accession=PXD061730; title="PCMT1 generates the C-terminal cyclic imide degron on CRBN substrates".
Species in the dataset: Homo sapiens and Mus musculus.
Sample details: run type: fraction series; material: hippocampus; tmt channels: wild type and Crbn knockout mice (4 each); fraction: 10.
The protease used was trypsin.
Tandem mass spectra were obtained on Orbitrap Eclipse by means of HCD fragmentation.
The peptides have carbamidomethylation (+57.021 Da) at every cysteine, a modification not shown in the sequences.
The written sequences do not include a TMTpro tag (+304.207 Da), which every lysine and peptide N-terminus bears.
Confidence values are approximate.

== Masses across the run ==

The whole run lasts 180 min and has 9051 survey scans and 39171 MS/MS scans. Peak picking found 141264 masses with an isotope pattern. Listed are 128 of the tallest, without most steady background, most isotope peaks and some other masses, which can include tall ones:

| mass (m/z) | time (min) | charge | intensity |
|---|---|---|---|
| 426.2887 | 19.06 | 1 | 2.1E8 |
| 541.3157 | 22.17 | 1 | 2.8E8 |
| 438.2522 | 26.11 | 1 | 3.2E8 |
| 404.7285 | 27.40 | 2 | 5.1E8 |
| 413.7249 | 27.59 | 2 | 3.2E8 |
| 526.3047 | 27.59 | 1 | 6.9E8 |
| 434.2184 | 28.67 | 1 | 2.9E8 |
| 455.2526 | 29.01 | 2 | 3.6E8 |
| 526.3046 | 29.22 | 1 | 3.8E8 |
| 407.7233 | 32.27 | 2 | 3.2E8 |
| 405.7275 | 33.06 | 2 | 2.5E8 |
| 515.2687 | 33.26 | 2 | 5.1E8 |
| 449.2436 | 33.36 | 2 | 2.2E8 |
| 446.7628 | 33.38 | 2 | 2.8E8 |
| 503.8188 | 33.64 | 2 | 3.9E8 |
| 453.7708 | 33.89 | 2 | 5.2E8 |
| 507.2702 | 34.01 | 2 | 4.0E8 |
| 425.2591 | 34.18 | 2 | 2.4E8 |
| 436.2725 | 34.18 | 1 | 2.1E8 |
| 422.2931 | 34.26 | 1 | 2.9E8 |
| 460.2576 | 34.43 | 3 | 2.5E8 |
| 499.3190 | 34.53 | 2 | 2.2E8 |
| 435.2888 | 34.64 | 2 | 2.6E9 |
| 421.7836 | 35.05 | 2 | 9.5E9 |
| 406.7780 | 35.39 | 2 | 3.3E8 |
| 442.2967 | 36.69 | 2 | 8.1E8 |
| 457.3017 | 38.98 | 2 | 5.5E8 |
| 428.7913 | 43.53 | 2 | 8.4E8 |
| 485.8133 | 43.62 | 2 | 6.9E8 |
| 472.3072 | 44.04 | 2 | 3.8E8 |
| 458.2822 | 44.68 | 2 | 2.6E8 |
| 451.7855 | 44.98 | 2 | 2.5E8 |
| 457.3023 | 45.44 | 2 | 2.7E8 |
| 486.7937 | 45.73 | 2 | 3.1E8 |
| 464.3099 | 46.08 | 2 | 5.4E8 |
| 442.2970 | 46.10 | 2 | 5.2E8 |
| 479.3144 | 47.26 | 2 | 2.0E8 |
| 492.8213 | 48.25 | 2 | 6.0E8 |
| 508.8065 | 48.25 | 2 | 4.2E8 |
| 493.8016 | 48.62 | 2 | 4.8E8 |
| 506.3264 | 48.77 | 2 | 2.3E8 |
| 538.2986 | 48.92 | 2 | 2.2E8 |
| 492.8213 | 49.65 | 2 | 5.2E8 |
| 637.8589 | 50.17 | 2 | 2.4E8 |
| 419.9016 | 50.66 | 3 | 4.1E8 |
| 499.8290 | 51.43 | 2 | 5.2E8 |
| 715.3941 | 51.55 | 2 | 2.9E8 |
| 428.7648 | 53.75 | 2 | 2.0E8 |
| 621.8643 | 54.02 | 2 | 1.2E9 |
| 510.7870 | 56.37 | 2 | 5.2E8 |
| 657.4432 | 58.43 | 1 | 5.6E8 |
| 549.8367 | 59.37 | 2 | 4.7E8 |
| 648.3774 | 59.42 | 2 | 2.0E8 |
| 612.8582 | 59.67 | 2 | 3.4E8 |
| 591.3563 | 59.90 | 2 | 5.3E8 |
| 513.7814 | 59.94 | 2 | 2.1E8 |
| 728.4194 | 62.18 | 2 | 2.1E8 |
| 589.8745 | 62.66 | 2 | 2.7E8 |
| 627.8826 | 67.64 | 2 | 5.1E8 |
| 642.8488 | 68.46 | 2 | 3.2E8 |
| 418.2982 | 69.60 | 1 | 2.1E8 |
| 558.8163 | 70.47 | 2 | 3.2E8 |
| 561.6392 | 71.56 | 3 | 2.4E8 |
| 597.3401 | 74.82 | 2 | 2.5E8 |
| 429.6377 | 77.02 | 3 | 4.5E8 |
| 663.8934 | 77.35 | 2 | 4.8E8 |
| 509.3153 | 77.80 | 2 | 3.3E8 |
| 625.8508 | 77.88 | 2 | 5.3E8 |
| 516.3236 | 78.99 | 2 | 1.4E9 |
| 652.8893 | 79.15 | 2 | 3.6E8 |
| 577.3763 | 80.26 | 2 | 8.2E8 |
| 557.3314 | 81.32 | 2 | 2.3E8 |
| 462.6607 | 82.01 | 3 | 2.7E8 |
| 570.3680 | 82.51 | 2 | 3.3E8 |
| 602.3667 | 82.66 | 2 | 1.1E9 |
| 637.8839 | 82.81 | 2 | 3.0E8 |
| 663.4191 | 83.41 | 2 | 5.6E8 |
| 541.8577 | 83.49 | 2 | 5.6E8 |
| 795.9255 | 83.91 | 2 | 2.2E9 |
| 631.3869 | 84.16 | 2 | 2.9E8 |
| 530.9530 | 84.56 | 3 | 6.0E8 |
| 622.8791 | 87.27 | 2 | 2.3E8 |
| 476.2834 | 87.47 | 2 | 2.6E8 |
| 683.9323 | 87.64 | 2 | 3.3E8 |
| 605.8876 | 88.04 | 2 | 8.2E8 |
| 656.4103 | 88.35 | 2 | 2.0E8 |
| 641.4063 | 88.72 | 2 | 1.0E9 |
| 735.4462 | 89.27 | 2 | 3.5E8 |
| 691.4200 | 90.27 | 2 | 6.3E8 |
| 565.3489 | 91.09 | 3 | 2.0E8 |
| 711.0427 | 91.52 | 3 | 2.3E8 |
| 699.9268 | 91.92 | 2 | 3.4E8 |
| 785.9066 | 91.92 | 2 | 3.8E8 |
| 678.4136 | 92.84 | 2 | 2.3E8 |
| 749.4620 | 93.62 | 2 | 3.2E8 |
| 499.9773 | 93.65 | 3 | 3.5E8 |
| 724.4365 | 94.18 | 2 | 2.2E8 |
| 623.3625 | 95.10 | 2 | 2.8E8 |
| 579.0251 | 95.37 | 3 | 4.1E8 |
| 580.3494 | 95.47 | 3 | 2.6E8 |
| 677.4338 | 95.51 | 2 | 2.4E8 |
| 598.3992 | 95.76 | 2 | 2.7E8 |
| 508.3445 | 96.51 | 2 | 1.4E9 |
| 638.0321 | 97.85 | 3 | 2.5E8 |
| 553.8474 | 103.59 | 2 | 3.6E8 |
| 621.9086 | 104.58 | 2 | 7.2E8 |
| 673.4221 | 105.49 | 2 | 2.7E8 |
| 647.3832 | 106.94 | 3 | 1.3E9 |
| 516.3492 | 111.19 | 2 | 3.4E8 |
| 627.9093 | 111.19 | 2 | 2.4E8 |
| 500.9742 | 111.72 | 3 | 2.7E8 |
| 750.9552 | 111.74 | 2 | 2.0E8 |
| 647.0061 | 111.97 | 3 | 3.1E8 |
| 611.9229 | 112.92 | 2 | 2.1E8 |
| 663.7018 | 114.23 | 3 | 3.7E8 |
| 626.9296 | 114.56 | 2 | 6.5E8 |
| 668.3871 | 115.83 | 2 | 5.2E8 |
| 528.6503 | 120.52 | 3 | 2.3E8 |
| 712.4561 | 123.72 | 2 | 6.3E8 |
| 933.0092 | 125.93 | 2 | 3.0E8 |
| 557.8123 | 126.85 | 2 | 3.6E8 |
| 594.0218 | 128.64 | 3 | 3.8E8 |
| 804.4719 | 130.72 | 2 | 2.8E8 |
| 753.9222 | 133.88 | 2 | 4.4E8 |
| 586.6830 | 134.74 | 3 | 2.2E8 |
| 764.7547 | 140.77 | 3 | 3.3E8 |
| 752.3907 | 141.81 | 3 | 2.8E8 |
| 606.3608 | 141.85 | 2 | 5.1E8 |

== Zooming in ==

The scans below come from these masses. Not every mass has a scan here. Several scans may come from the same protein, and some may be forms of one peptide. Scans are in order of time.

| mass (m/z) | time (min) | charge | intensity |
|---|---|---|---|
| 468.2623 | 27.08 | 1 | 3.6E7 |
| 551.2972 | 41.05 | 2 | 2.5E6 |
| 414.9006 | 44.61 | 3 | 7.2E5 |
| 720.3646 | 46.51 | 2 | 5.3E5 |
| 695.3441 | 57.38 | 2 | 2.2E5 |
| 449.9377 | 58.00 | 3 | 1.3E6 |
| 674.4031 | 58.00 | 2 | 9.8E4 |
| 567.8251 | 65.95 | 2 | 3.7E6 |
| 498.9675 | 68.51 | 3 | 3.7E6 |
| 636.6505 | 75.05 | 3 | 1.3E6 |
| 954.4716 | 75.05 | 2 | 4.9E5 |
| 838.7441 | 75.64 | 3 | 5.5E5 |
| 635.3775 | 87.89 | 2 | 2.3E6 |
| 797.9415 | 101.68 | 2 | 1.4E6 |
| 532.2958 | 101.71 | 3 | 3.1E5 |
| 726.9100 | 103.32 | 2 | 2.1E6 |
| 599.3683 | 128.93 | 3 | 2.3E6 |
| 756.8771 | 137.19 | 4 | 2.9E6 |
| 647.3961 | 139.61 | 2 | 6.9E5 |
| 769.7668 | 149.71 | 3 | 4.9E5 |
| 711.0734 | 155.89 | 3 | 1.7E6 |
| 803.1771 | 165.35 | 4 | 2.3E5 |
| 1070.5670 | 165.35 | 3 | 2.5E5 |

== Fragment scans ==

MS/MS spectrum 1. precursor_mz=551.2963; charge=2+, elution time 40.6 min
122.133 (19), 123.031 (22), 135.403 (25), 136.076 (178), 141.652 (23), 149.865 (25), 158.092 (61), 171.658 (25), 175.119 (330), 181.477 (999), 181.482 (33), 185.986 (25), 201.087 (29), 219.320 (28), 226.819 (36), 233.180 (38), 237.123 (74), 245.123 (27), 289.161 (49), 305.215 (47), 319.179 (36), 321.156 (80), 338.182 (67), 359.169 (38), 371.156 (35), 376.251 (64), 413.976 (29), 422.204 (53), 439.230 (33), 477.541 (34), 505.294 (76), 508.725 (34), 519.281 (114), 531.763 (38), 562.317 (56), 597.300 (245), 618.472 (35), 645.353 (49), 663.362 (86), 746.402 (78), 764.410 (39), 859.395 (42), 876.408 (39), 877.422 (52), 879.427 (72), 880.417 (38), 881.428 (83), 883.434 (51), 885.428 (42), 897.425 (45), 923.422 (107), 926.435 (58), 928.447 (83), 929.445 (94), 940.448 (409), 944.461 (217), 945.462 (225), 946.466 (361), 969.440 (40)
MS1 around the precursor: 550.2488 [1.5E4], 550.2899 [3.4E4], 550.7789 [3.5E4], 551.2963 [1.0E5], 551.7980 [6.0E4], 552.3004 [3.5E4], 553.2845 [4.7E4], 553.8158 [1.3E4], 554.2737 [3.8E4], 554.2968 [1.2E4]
Annotated peaks: y1 (175.119) | y5 (597.300) | immonium Y (136.076) | b4 (663.362) | y2-NH3 (321.156) | b5-H2O (746.402) | b2 (505.294) | y2 (338.182) | b1 (376.251) | y1-NH3 (158.092) | b3 (562.317) | y3-NH3 (422.204) | b4-H2O (645.353) | whole tag (305.215) | b5 (764.410) | y3 (439.230)
Call: AEGTTYR
Reliability: 99%
Next best: none found

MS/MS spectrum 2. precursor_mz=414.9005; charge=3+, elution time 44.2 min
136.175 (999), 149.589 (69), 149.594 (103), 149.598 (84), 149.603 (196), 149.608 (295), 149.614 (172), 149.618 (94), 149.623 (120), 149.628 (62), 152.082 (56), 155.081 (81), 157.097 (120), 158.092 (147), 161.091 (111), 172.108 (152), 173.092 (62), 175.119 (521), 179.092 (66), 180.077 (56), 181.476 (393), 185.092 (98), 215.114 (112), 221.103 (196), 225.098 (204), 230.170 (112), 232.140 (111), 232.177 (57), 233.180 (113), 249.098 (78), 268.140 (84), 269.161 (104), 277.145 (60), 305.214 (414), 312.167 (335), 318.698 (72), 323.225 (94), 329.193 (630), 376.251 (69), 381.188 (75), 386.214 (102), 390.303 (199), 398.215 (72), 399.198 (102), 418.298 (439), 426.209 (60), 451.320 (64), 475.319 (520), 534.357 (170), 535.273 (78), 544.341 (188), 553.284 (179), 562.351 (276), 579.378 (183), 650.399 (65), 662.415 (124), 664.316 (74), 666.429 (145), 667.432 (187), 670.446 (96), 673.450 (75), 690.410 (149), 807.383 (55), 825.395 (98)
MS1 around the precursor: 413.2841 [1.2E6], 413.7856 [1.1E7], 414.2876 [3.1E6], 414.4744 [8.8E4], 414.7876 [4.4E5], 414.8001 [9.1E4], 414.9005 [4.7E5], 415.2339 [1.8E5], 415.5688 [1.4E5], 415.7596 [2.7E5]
Annotated peaks: y3 (329.193) | y1 (175.119) | b2 (475.319) | b1 (418.298) | whole tag (305.214) | y3-NH3 (312.167) | b3 (562.351) | HS internal (225.098) | a1 (390.303) | b3-H2O (544.341) | y5 (553.284) | a3 (534.357) | b4 (690.410) | y1-NH3 (158.092) | a4 (662.415) | SP-CO internal (157.097) | y2-NH3 (215.114) | y2 (232.140) | y4-NH3 (399.198) | y8 (825.395) | SP internal (185.092) | y5-H2O++ (268.140) | PG internal (155.081) | y5-H2O (535.273) | y6-NH3 (664.316) | y4-H2O (398.215) | y5++ (277.145) | y8-H2O (807.383)
Call: LGSQHSPGR
Reliability: 99%
Next best: none found

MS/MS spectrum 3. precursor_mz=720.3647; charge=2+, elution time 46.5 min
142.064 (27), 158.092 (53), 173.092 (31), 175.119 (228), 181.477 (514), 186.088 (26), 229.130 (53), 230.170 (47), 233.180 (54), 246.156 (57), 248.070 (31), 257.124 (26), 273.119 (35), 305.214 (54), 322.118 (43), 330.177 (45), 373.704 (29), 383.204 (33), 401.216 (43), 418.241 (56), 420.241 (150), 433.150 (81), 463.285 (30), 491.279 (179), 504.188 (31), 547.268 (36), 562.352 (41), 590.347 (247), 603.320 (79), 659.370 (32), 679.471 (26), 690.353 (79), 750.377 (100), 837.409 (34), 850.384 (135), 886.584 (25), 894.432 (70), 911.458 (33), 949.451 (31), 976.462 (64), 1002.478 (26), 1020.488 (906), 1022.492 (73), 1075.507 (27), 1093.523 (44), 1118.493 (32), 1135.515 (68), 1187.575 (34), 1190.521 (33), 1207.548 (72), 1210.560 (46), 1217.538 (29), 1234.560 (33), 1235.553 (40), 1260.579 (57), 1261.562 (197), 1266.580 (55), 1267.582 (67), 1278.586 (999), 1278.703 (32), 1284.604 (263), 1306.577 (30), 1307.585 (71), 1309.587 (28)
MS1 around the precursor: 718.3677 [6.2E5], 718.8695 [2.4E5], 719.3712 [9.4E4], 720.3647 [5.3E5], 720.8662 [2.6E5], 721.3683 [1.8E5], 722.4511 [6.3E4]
Annotated peaks: y10 (1020.488) | b3 (590.347) | y1 (175.119) | b2 (491.279) | b1 (420.241) | y8 (850.384) | b4 (750.377) | CSGQ internal (433.150) | y6 (603.320) | y7 (690.353) | b7 (1022.492) | b6 (894.432) | y2 (246.156) | y4 (418.241) | whole tag (305.214) | y1-NH3 (158.092) | y2-NH3 (229.130) | y3-NH3 (330.177) | b8 (1093.523) | y4-NH3 (401.216) | a3 (562.352) | SGQ internal (273.119) | b5 (837.409) | y9 (949.451) | CS internal (248.070) | AT internal (173.092) | a2 (463.285) | b8-H2O (1075.507) | y10-H2O (1002.478) | GQ internal (186.088) | GQA internal (257.124)
Call: DAVCSGQATAR
Reliability: 99%
Next best: none found

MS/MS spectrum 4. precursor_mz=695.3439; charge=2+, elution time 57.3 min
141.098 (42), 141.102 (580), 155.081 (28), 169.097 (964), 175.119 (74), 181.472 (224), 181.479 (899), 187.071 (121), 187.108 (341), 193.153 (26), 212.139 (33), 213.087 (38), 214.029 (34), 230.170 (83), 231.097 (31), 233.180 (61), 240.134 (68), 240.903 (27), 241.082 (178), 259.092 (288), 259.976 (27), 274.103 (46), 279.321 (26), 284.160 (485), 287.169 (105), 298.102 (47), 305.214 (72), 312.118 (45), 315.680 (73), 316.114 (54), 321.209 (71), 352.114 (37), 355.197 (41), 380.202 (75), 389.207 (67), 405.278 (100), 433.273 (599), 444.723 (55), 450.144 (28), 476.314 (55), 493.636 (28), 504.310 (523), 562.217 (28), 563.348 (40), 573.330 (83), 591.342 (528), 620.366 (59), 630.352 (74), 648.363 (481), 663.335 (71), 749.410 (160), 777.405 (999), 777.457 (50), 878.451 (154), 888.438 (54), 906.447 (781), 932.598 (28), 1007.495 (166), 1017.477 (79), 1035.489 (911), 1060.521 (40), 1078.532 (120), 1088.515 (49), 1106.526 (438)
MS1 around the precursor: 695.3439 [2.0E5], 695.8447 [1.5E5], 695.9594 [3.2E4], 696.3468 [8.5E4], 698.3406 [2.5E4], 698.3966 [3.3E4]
Annotated peaks: b5 (777.405) | y2-H2O (169.097) | b7 (1035.489) | b6 (906.447) | b1 (433.273) | b3 (591.342) | b2 (504.310) | y3 (284.160) | b4 (648.363) | b8 (1106.526) | y2 (187.108) | EE internal (259.092) | EE-H2O internal (241.082) | a7 (1007.495) | a5 (749.410) | a6 (878.451) | GE internal (187.071) | a8 (1078.532) | a1 (405.278) | b3-H2O (573.330) | b7-H2O (1017.477) | b4-H2O (630.352) | whole tag (305.214) | APA internal (240.134) | a4 (620.366) | a2 (476.314) | GEE internal (316.114) | b6-H2O (888.438) | b8-H2O (1088.515) | GEE-H2O internal (298.102) | SGE internal (274.103) | y4 (355.197) | a3 (563.348) | EE-CO internal (231.097)
Call: QASGEEEAPAP
Reliability: 99%
Next best: none found

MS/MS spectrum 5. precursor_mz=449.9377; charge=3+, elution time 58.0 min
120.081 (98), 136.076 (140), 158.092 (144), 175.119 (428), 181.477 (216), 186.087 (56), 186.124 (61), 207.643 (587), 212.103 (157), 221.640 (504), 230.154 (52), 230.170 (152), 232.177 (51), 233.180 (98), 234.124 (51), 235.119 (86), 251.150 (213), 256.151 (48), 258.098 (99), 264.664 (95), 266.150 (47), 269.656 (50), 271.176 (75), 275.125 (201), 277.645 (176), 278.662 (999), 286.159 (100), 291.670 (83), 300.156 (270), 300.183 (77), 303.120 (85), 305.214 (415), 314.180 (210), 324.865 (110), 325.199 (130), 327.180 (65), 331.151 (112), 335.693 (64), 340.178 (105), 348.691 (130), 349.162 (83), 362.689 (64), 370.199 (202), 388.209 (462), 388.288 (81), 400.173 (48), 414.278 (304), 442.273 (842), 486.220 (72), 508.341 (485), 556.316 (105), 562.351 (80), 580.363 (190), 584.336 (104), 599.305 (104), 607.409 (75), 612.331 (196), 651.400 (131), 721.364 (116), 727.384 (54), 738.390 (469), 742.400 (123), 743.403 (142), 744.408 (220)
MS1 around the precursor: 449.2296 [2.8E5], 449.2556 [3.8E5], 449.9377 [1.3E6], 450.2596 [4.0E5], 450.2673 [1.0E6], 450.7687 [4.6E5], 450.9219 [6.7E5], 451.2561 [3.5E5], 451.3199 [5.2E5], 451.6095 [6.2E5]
Annotated peaks: b2++ (278.662) | b1 (442.273) | b1++ (221.640) | y2 (508.341) | whole tag (305.214) | a1 (414.278) | b3++ (314.180) | b2 (556.316) | y3 (607.409) | b4-NH3++ (362.689) | b2-H2O++ (269.656)
Call: HNANVGK
Reliability: 90%
Next best: none found

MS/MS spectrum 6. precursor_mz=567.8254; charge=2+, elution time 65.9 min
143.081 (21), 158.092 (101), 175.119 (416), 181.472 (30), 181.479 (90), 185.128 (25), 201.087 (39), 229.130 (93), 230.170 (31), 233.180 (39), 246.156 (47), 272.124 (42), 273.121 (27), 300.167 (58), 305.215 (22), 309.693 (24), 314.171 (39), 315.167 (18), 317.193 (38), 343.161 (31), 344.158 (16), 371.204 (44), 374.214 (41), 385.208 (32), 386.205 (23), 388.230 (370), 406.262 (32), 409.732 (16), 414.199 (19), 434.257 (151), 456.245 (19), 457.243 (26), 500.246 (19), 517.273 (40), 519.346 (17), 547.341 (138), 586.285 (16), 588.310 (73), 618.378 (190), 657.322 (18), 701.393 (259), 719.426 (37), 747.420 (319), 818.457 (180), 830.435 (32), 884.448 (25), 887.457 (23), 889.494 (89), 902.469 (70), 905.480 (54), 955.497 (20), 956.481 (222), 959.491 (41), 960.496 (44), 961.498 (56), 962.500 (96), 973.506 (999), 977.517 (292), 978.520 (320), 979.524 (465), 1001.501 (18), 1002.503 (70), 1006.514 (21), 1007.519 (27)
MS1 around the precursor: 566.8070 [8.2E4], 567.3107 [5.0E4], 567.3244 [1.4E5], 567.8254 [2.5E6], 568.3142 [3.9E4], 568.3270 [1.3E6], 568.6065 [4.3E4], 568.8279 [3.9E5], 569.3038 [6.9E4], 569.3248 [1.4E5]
Annotated peaks: y1 (175.119) | y4 (388.230) | b4 (747.420) | y7 (701.393) | b3 (618.378) | b5 (818.457) | b1 (434.257) | b2 (547.341) | y1-NH3 (158.092) | y2-NH3 (229.130) | b6 (889.494) | y6 (588.310) | y3-NH3 (300.167) | y2 (246.156) | y4-NH3 (371.204) | AEA internal (272.124) | y5 (517.273) | LAE internal (314.171) | AE internal (201.087) | y3 (317.193) | a4 (719.426) | a1 (406.262) | LAEA internal (385.208) | AEAA internal (343.161) | LA internal (185.128) | whole tag (305.215) | AA internal (143.081) | y5-NH3 (500.246) | a2 (519.346)
Call: ELAEAAAR
Reliability: 99%
Next best: none found

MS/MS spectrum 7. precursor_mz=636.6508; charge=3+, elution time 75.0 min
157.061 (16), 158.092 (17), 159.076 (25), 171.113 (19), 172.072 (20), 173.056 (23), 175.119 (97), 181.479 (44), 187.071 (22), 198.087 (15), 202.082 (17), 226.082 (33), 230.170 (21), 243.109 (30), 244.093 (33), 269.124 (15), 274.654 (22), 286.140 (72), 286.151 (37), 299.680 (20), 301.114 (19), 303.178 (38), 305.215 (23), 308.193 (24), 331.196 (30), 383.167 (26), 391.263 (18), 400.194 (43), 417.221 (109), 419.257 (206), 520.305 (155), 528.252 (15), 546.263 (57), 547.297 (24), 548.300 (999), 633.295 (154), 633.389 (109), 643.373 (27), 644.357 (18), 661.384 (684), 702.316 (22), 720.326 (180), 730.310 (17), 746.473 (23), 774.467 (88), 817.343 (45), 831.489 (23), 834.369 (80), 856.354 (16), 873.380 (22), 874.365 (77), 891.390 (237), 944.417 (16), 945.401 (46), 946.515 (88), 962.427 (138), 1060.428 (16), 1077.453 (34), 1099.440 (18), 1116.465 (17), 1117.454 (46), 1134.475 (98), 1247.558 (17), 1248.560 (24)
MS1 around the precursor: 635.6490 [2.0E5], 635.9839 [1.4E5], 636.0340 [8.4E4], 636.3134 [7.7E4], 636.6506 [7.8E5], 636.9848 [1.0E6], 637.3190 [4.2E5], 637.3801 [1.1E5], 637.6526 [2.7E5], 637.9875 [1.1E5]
Annotated peaks: b2 (548.300) | b3 (661.384) | y8 (891.390) | b1 (419.257) | y6 (720.326) | a2 (520.305) | y5 (633.295) | y9 (962.427) | a3 (633.389) | y3 (417.221) | y11 (1134.475) | y1 (175.119) | b6 (946.515) | b4 (774.467) | y7 (834.369) | y8-NH3 (874.365) | LGD internal (286.140) | y4 (546.263) | y11-NH3 (1117.454) | y9-NH3 (945.401) | y7-NH3 (817.343) | y3-NH3 (400.194) | y2 (303.178) | y2-NH3 (286.151) | y10 (1077.453) | EN-H2O internal (226.082) | EN internal (244.093) | NQ internal (243.109) | b3-H2O (643.373) | DA-CO internal (159.076) | y12 M+1 (1248.560) | b5 (831.489) | a4 (746.473) | GD internal (173.056) | whole tag (305.215) | y8-H2O (873.380) | DA internal (187.071) | y6-H2O (702.316) | GN internal (172.072) | GDAG internal (301.114) | LG internal (171.113) | a1 (391.263) | b3-NH3 (644.357) | y11-H2O (1116.465) | y12 (1247.558) | y1-NH3 (158.092) | NS internal (202.082) | y10-NH3 (1060.428) | y9-H2O (944.417) | y4-H2O (528.252)
Call: NELLGDAGNSSENQR
Reliability: 99%
Next best: none found

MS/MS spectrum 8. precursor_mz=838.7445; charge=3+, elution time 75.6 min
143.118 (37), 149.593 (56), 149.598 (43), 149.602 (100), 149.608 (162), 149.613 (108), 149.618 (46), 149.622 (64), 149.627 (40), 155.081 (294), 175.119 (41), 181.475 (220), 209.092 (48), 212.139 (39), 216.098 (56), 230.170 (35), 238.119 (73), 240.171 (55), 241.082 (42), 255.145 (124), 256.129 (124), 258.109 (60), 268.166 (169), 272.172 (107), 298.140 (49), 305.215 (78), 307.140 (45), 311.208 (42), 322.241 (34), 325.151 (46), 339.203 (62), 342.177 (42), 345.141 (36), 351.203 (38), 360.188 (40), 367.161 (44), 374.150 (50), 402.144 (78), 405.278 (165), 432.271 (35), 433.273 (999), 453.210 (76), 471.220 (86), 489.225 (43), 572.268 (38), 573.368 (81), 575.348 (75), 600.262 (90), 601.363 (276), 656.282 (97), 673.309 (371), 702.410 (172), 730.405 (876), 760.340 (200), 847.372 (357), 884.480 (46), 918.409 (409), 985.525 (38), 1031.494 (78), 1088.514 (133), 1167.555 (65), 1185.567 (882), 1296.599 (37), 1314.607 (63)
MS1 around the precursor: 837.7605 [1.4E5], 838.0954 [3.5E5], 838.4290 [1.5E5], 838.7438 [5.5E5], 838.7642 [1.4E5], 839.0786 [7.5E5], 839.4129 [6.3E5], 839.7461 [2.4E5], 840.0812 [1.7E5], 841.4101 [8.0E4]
Annotated peaks: b1 (433.273) | y12 (1185.567) | b4 (730.405) | y9 (918.409) | y6 (673.309) | y8 (847.372) | PG internal (155.081) | b3 (601.363) | y7 (760.340) | a4 (702.410) | PGL internal (268.166) | a1 (405.278) | y11 (1088.514) | y2-NH3 (255.145) | PGT internal (256.129) | y2 (272.172) | y6-NH3 (656.282) | PGTSQE internal (600.262) | PGTSQ internal (471.220) | a3 (573.368) | y10 (1031.494) | PSGC internal (402.144) | whole tag (305.215) | PGT-H2O internal (238.119) | y12-H2O (1167.555) | y13 (1314.607) | PGLA internal (339.203) | QE internal (258.109) | SQ internal (216.098) | PAE internal (298.140) | b6 (884.480) | y4 (489.225) | y1 (175.119) | b7 (985.525) | y13-H2O (1296.599) | SQE internal (345.141)
Call: QPAEPGTSQEPGLASSPSGCPR
Reliability: 99%
Next best: none found

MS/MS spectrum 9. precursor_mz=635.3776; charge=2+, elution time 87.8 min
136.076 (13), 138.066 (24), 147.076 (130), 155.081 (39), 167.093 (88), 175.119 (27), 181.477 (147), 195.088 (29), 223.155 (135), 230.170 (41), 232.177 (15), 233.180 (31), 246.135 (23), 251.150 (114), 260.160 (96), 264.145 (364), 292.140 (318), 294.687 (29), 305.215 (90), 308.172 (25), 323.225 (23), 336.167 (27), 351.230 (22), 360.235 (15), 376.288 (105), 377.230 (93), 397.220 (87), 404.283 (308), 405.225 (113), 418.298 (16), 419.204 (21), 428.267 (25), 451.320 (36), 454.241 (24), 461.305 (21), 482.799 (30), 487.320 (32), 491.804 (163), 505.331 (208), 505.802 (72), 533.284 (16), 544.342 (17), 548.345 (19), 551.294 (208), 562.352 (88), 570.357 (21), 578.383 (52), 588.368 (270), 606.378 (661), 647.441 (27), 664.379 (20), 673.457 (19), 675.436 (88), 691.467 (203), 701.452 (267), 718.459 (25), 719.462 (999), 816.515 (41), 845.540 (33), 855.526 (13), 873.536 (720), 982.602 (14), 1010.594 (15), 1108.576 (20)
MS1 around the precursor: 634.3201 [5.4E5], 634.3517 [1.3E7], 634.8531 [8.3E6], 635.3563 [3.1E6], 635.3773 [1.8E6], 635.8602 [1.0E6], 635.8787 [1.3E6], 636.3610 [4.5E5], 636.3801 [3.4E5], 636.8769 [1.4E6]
Annotated peaks: b4 (719.462) | b6 (873.536) | b3 (606.378) | PGH internal (292.140) | b1 (404.283) | b3-H2O (588.368) | b4-H2O (701.452) | b2 (505.331) | y5 (551.294) | a4 (691.467) | HI-CO internal (223.155) | y1 (147.076) | HI internal (251.150) | LPGH internal (405.225) | a1 (376.288) | y2 (260.160) | whole tag (305.215) | GH-CO internal (167.093) | y3 (397.220) | b7++ (505.802) | a3 (578.383) | b5 (816.515) | PG internal (155.081) | a6 (845.540) | b2-H2O (487.320) | GH internal (195.088) | GHI internal (308.172) | y4 (454.241) | y6 (664.379) | b7 (1010.594) | a7 (982.602) | b6-H2O (855.526)
Call: VTTLPGHIQ
Reliability: 99%
Next best: none found

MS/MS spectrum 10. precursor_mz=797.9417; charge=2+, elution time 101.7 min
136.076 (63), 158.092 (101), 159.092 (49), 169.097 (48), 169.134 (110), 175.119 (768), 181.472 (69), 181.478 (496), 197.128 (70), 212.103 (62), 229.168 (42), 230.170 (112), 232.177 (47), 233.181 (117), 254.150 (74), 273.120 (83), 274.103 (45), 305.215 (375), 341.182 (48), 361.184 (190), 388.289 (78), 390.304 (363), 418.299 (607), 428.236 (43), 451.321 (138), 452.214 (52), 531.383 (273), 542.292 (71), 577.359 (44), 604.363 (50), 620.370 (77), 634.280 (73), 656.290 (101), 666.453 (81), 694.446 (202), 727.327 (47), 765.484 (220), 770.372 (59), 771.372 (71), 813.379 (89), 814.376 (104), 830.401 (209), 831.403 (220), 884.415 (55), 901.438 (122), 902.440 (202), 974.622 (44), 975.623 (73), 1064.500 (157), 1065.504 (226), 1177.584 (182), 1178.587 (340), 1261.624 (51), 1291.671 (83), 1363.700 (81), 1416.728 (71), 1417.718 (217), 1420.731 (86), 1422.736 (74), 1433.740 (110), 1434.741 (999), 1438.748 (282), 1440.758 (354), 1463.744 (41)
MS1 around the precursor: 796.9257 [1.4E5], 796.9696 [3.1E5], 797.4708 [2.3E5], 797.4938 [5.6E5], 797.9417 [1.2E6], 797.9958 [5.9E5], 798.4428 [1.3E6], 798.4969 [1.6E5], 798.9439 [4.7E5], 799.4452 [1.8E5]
Annotated peaks: y1 (175.119) | b1 (418.299) | whole tag (305.215) | a1 (390.304) | b2 (531.383) | b4 (765.484) | y8 M+1 (831.403) | y8 (830.401) | b3 (694.446) | y3 (361.184) | y11 (1177.584) | y10 (1064.500) | y9 (901.438) | y1-NH3 (158.092) | y8-NH3 (813.379) | y2-NH3 (273.120) | a3 (666.453) | PVG internal (254.150) | y6 (634.280) | immonium Y (136.076) | y9-NH3 (884.415) | PVGS internal (341.182) | GSE internal (274.103)
Call: ILYAPVGSEADR
Reliability: 99%
Next best: none found

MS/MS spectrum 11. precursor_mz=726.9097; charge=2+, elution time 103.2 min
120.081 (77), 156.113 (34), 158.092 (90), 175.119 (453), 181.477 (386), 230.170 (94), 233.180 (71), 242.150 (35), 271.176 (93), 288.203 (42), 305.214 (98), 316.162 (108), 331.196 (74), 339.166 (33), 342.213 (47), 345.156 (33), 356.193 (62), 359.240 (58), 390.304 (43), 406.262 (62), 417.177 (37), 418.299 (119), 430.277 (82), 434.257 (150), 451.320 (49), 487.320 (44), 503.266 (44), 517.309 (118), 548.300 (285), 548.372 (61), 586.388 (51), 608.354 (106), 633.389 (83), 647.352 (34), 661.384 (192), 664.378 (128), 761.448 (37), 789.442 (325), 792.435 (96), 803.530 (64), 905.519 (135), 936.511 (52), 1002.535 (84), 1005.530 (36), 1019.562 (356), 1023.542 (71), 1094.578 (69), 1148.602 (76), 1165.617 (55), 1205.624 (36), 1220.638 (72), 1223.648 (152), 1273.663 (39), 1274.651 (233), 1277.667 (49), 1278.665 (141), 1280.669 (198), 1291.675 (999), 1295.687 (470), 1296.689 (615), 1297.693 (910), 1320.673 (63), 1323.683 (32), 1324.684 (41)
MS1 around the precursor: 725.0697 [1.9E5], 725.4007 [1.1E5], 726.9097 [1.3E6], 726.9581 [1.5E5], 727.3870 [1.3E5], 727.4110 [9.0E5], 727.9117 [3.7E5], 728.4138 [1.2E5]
Annotated peaks: y1 (175.119) | y9 (1019.562) | b4 (789.442) | b2 (548.300) | b3 (661.384) | b1 (434.257) | y8 (905.519) | y6 (664.378) | y5 (517.309) | whole tag (305.214) | y7 (792.435) | y2-NH3 (271.176) | y1-NH3 (158.092) | y9-NH3 (1002.535) | a3 (633.389) | y4 (430.277) | immonium F (120.081) | b6 (1023.542) | b7 (1094.578) | a1 (406.262) | NLQ internal (356.193) | y3 (359.240) | b8 (1165.617) | b5 (936.511) | y3-NH3 (342.213) | y2 (288.203) | a4 (761.448) | b6-H2O (1005.530) | y6-NH3 (647.352)
Call: ENLQFSAALR
Reliability: 99%
Next best: none found

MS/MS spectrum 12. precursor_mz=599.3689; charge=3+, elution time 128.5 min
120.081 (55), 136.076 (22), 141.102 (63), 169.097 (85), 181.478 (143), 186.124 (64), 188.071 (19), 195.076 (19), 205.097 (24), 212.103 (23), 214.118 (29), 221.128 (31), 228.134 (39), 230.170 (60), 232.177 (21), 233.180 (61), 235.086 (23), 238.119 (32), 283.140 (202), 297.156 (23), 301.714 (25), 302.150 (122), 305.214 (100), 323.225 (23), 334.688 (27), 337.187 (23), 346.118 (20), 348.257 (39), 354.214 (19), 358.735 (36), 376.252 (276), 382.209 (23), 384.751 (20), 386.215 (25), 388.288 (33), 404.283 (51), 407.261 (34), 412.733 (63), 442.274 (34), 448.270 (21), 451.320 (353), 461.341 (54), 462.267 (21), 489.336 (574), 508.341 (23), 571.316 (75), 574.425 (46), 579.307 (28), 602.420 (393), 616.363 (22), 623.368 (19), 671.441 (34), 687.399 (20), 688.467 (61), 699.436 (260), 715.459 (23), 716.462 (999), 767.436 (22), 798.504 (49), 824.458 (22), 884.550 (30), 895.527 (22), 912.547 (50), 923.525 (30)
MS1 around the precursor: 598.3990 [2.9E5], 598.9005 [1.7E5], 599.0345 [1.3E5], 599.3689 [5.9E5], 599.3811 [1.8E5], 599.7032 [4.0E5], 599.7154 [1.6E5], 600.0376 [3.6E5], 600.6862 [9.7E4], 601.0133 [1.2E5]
Annotated peaks: b4 (716.462) | b2 (489.336) | b3 (602.420) | y1 (451.320) | b1 (376.252) | y3 (699.436) | NPA internal (283.140) | whole tag (305.214) | PA internal (169.097) | NV-CO internal (186.124) | PA-CO internal (141.102) | a4 (688.467) | immonium F (120.081) | a2 (461.341) | y5 (912.547) | y4 (798.504) | a3 (574.425) | a1 (348.257) | IN internal (228.134) | b6 (884.550) | NV internal (214.118) | NP internal (212.103) | PANV internal (382.209) | y5-NH3 (895.527)
Call: ALINPANVTFK
Reliability: 99%
Next best: none found

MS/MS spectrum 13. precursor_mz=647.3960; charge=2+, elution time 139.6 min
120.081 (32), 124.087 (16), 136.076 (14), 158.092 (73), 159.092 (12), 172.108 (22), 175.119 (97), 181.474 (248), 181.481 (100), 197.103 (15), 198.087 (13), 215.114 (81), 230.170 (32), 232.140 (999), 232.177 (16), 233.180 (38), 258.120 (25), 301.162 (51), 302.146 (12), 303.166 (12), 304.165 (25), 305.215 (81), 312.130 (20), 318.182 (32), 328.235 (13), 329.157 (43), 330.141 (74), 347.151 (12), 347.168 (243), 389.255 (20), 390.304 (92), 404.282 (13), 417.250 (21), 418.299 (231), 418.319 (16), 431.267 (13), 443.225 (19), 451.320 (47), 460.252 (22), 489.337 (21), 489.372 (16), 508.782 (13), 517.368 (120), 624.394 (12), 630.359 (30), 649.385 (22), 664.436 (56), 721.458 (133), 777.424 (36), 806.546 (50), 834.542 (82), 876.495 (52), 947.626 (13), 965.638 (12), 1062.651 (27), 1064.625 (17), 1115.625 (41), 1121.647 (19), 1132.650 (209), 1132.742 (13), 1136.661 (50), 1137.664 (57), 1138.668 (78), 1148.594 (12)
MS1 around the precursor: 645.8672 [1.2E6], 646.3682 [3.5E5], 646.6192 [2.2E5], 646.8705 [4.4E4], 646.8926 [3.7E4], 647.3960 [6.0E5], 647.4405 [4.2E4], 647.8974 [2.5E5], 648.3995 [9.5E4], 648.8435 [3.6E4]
Annotated peaks: y2 (232.140) | y3 (347.168) | b1 (418.299) | b4 (721.458) | b2 (517.368) | y1 (175.119) | a1 (390.304) | b5 (834.542) | whole tag (305.215) | y2-NH3 (215.114) | y3-NH3 (330.141) | y1-NH3 (158.092) | b3 (664.436) | y8 (876.495) | a5 (806.546) | y3-H2O (329.157) | y7 (777.424) | immonium F (120.081) | FGL internal (318.182) | y6 (630.359) | b7 (1062.651) | VFG internal (304.165) | y4 (460.252) | VFGL internal (417.250) | y4-NH3 (443.225) | a2 (489.372) | FGLL internal (431.267) | b6 (947.626)
Call: LVFGLLN[Deamidated]GR
Reliability: 99%
Next best: none found

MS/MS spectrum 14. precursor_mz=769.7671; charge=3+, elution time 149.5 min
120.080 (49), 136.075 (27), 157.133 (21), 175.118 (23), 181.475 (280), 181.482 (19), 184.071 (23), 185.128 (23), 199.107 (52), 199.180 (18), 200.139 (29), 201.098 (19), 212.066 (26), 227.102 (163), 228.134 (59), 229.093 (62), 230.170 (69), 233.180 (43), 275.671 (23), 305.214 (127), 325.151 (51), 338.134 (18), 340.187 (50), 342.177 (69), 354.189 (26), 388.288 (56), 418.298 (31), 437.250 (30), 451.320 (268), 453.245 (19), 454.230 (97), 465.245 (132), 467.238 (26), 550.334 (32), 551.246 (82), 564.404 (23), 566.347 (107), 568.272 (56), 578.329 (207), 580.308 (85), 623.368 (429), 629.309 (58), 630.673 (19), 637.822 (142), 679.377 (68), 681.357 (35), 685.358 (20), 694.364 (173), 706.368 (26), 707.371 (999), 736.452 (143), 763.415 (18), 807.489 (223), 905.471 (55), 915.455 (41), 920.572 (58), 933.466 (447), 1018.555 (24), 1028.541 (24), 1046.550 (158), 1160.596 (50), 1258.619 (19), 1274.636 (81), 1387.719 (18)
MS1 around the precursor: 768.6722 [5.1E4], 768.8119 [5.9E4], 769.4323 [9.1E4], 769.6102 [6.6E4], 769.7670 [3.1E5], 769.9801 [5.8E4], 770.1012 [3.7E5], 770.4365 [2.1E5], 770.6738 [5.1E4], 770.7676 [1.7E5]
Annotated peaks: b3 (707.371) | b5 (933.466) | y3 (623.368) | y1 (451.320) | y5 (807.489) | b2 (578.329) | EP internal (227.102) | b6 (1046.550) | y4 (736.452) | b1 (465.245) | whole tag (305.214) | y2 (566.347) | PELN internal (454.230) | b8 (1274.636) | LNN internal (342.177) | a3 (679.377) | NN internal (229.093) | LN internal (228.134) | y6 (920.572) | PELNN internal (568.272) | a5 (905.471) | EP-CO internal (199.107) | IEP internal (340.187) | b7 (1160.596) | b5-H2O (915.455) | PELNNL internal (681.357) | a2 (550.334) | a1 (437.250) | LN-CO internal (200.139) | b6-H2O (1028.541) | a6 (1018.555) | IA internal (185.128) | IA-CO internal (157.133) | NN-CO internal (201.098) | b9 (1387.719)
Call: CIEPELNNLIALGDK
Reliability: 99%
Next best: none found

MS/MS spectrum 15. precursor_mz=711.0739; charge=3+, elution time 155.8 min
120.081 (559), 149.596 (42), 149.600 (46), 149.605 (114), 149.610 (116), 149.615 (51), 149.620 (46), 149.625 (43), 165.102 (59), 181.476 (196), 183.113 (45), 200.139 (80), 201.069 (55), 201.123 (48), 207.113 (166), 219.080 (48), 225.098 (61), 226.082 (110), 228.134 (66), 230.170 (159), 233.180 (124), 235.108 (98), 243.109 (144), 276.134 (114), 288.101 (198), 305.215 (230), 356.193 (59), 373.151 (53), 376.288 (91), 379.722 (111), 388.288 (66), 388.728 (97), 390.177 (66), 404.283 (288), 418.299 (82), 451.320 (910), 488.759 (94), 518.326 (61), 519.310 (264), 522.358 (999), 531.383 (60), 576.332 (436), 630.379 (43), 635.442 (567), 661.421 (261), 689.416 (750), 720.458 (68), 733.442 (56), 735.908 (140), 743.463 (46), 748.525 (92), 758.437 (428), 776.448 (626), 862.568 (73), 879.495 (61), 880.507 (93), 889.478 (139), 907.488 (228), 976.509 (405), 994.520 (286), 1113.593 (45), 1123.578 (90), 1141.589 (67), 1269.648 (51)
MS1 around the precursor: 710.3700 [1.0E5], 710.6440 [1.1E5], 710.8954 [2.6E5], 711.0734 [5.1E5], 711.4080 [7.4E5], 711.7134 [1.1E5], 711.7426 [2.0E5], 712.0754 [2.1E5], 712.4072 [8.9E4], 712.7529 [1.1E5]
Annotated peaks: y2 (522.358) | y1 (451.320) | b4 (689.416) | b5 (776.448) | y3 (635.442) | immonium F (120.081) | b3 (576.332) | b5-H2O (758.437) | b7-H2O (976.509) | b1 (404.283) | b7 (994.520) | b2 (519.310) | a4 (661.421) | whole tag (305.215) | b6 (907.488) | SF-CO internal (207.113) | QN internal (243.109) | b6-H2O (889.478) | FQ internal (276.134) | SF internal (235.108) | y4 (748.525) | a1 (376.288) | b8-H2O (1123.578) | NL-CO internal (200.139) | y5 (862.568) | b8 (1141.589) | NL internal (228.134) | FQN internal (390.177) | a6 (879.495) | QNL internal (356.193) | SM-H2O internal (201.069) | b9 (1269.648) | IS internal (201.123) | SM internal (219.080) | a8 (1113.593) | IS-H2O internal (183.113)
Call: VDGISMSFQNLLAK
Reliability: 99%
Next best: none found

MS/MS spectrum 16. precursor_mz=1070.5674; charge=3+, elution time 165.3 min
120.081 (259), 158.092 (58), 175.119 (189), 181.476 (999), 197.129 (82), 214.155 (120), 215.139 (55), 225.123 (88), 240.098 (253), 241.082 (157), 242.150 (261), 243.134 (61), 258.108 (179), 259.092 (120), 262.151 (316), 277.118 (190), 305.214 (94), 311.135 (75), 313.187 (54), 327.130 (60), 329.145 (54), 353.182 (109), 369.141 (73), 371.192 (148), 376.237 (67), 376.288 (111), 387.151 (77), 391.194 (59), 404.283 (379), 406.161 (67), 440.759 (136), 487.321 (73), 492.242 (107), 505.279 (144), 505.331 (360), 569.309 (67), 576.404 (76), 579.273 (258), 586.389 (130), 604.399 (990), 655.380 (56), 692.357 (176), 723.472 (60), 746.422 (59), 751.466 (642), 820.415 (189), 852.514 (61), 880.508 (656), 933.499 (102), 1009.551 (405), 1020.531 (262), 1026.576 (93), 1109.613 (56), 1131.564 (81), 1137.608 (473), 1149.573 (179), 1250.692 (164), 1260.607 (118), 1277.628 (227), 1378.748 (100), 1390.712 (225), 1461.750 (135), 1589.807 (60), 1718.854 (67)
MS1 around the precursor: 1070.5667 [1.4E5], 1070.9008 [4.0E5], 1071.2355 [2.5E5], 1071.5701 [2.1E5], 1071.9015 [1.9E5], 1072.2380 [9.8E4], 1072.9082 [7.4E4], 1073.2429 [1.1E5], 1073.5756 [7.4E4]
Annotated peaks: b3 (604.399) | b5 (880.508) | b4 (751.466) | b7 (1137.608) | b6 (1009.551) | b1 (404.283) | b2 (505.331) | y2 (262.151) | y9 (1020.531) | QL internal (242.150) | immonium F (120.081) | y5 (579.273) | EQ-H2O internal (240.098) | y11 (1277.628) | y12 (1390.712) | FE internal (277.118) | y1 (175.119) | y7 (820.415) | EQ internal (258.108) | y10 (1149.573) | y6 (692.357) | b8 (1250.692) | EE-H2O internal (241.082) | EQL internal (371.192) | y13 (1461.750) | b3-H2O (586.389) | QL-CO internal (214.155) | EE internal (259.092) | y11-NH3 (1260.607) | a1 (376.288) | EQL-H2O internal (353.182) | y4 (492.242) | y8 (933.499) | b9 (1378.748) | whole tag (305.214) | LE-H2O internal (225.123) | y10-H2O (1131.564) | EEQ internal (387.151) | a3 (576.404) | EQA-H2O internal (311.135) | b2-H2O (487.321) | EEQ-H2O internal (369.141) | FEE internal (406.161) | y15 (1718.854) | a5 (852.514) | LE internal (243.134) | a4 (723.472) | y14 (1589.807) | y3 (391.194) | y1-NH3 (158.092) | a7 (1109.613) | LE-CO internal (215.139) | EQA internal (329.145) | QAL internal (313.187)
Call: VTVFEEQLQLEQALQESLQLSTESR
Reliability: 99%
Next best: none found

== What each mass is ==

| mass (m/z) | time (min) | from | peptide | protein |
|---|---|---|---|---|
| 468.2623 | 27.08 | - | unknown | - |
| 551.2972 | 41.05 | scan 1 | AEGTTYR | Ap3d1 |
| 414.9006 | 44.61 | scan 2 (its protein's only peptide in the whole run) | LGSQHSPGR | Abi1 (rests on one peptide) |
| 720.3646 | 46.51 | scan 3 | DAVCSGQATAR | Abca2 |
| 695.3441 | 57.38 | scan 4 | QASGEEEAPAP | Spg7 |
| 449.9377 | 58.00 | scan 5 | HNANVGK | Ankrd13d |
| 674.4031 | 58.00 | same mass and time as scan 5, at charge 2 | HNANVGK | Ankrd13d |
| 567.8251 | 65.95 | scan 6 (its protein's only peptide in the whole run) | ELAEAAAR | Kcnj9 (rests on one peptide) |
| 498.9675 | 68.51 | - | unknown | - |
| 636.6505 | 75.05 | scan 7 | NELLGDAGNSSENQR | Vti1a |
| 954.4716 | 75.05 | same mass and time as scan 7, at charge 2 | NELLGDAGNSSENQR | Vti1a |
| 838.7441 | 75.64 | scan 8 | QPAEPGTSQEPGLASSPSGCPR | Abca2 |
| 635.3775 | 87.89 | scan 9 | VTTLPGHIQ | Ap3d1 |
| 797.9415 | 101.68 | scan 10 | ILYAPVGSEADR | Abca2 |
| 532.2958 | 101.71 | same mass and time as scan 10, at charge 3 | ILYAPVGSEADR | Abca2 |
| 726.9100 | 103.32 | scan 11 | ENLQFSAALR | Abcg2 |
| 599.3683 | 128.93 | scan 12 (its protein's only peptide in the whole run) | ALINPANVTFK | Lypla1 (rests on one peptide) |
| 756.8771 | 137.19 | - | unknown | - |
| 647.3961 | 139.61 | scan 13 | LVFGLLN[Deamidated]GR | Pnp |
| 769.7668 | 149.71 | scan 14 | CIEPELNNLIALGDK | Exoc1 |
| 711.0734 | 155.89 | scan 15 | VDGISMSFQNLLAK | Ap3d1 |
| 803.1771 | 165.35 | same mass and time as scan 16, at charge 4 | VTVFEEQLQLEQALQESLQLSTESR | Ankrd13d |
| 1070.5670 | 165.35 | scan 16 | VTVFEEQLQLEQALQESLQLSTESR | Ankrd13d |

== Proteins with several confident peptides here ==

- Scans 1, 9 and 15: 3 peptides of AP-3 complex subunit delta-1 (Ap3d1, O54774). These scans cover residues 387-393, 511-519 and 1120-1133 of its 1199 residues.
- Scans 3, 8 and 10: 3 peptides of ATP-binding cassette sub-family A member 2 (Abca2, P41234). These scans cover residues 265-275, 459-470 and 1223-1244 of its 2434 residues.
- Scans 5 and 16: 2 peptides of Ankyrin repeat domain-containing protein 13D (Ankrd13d, Q6PD24). These scans cover residues 62-68 and 524-548 of its 605 residues.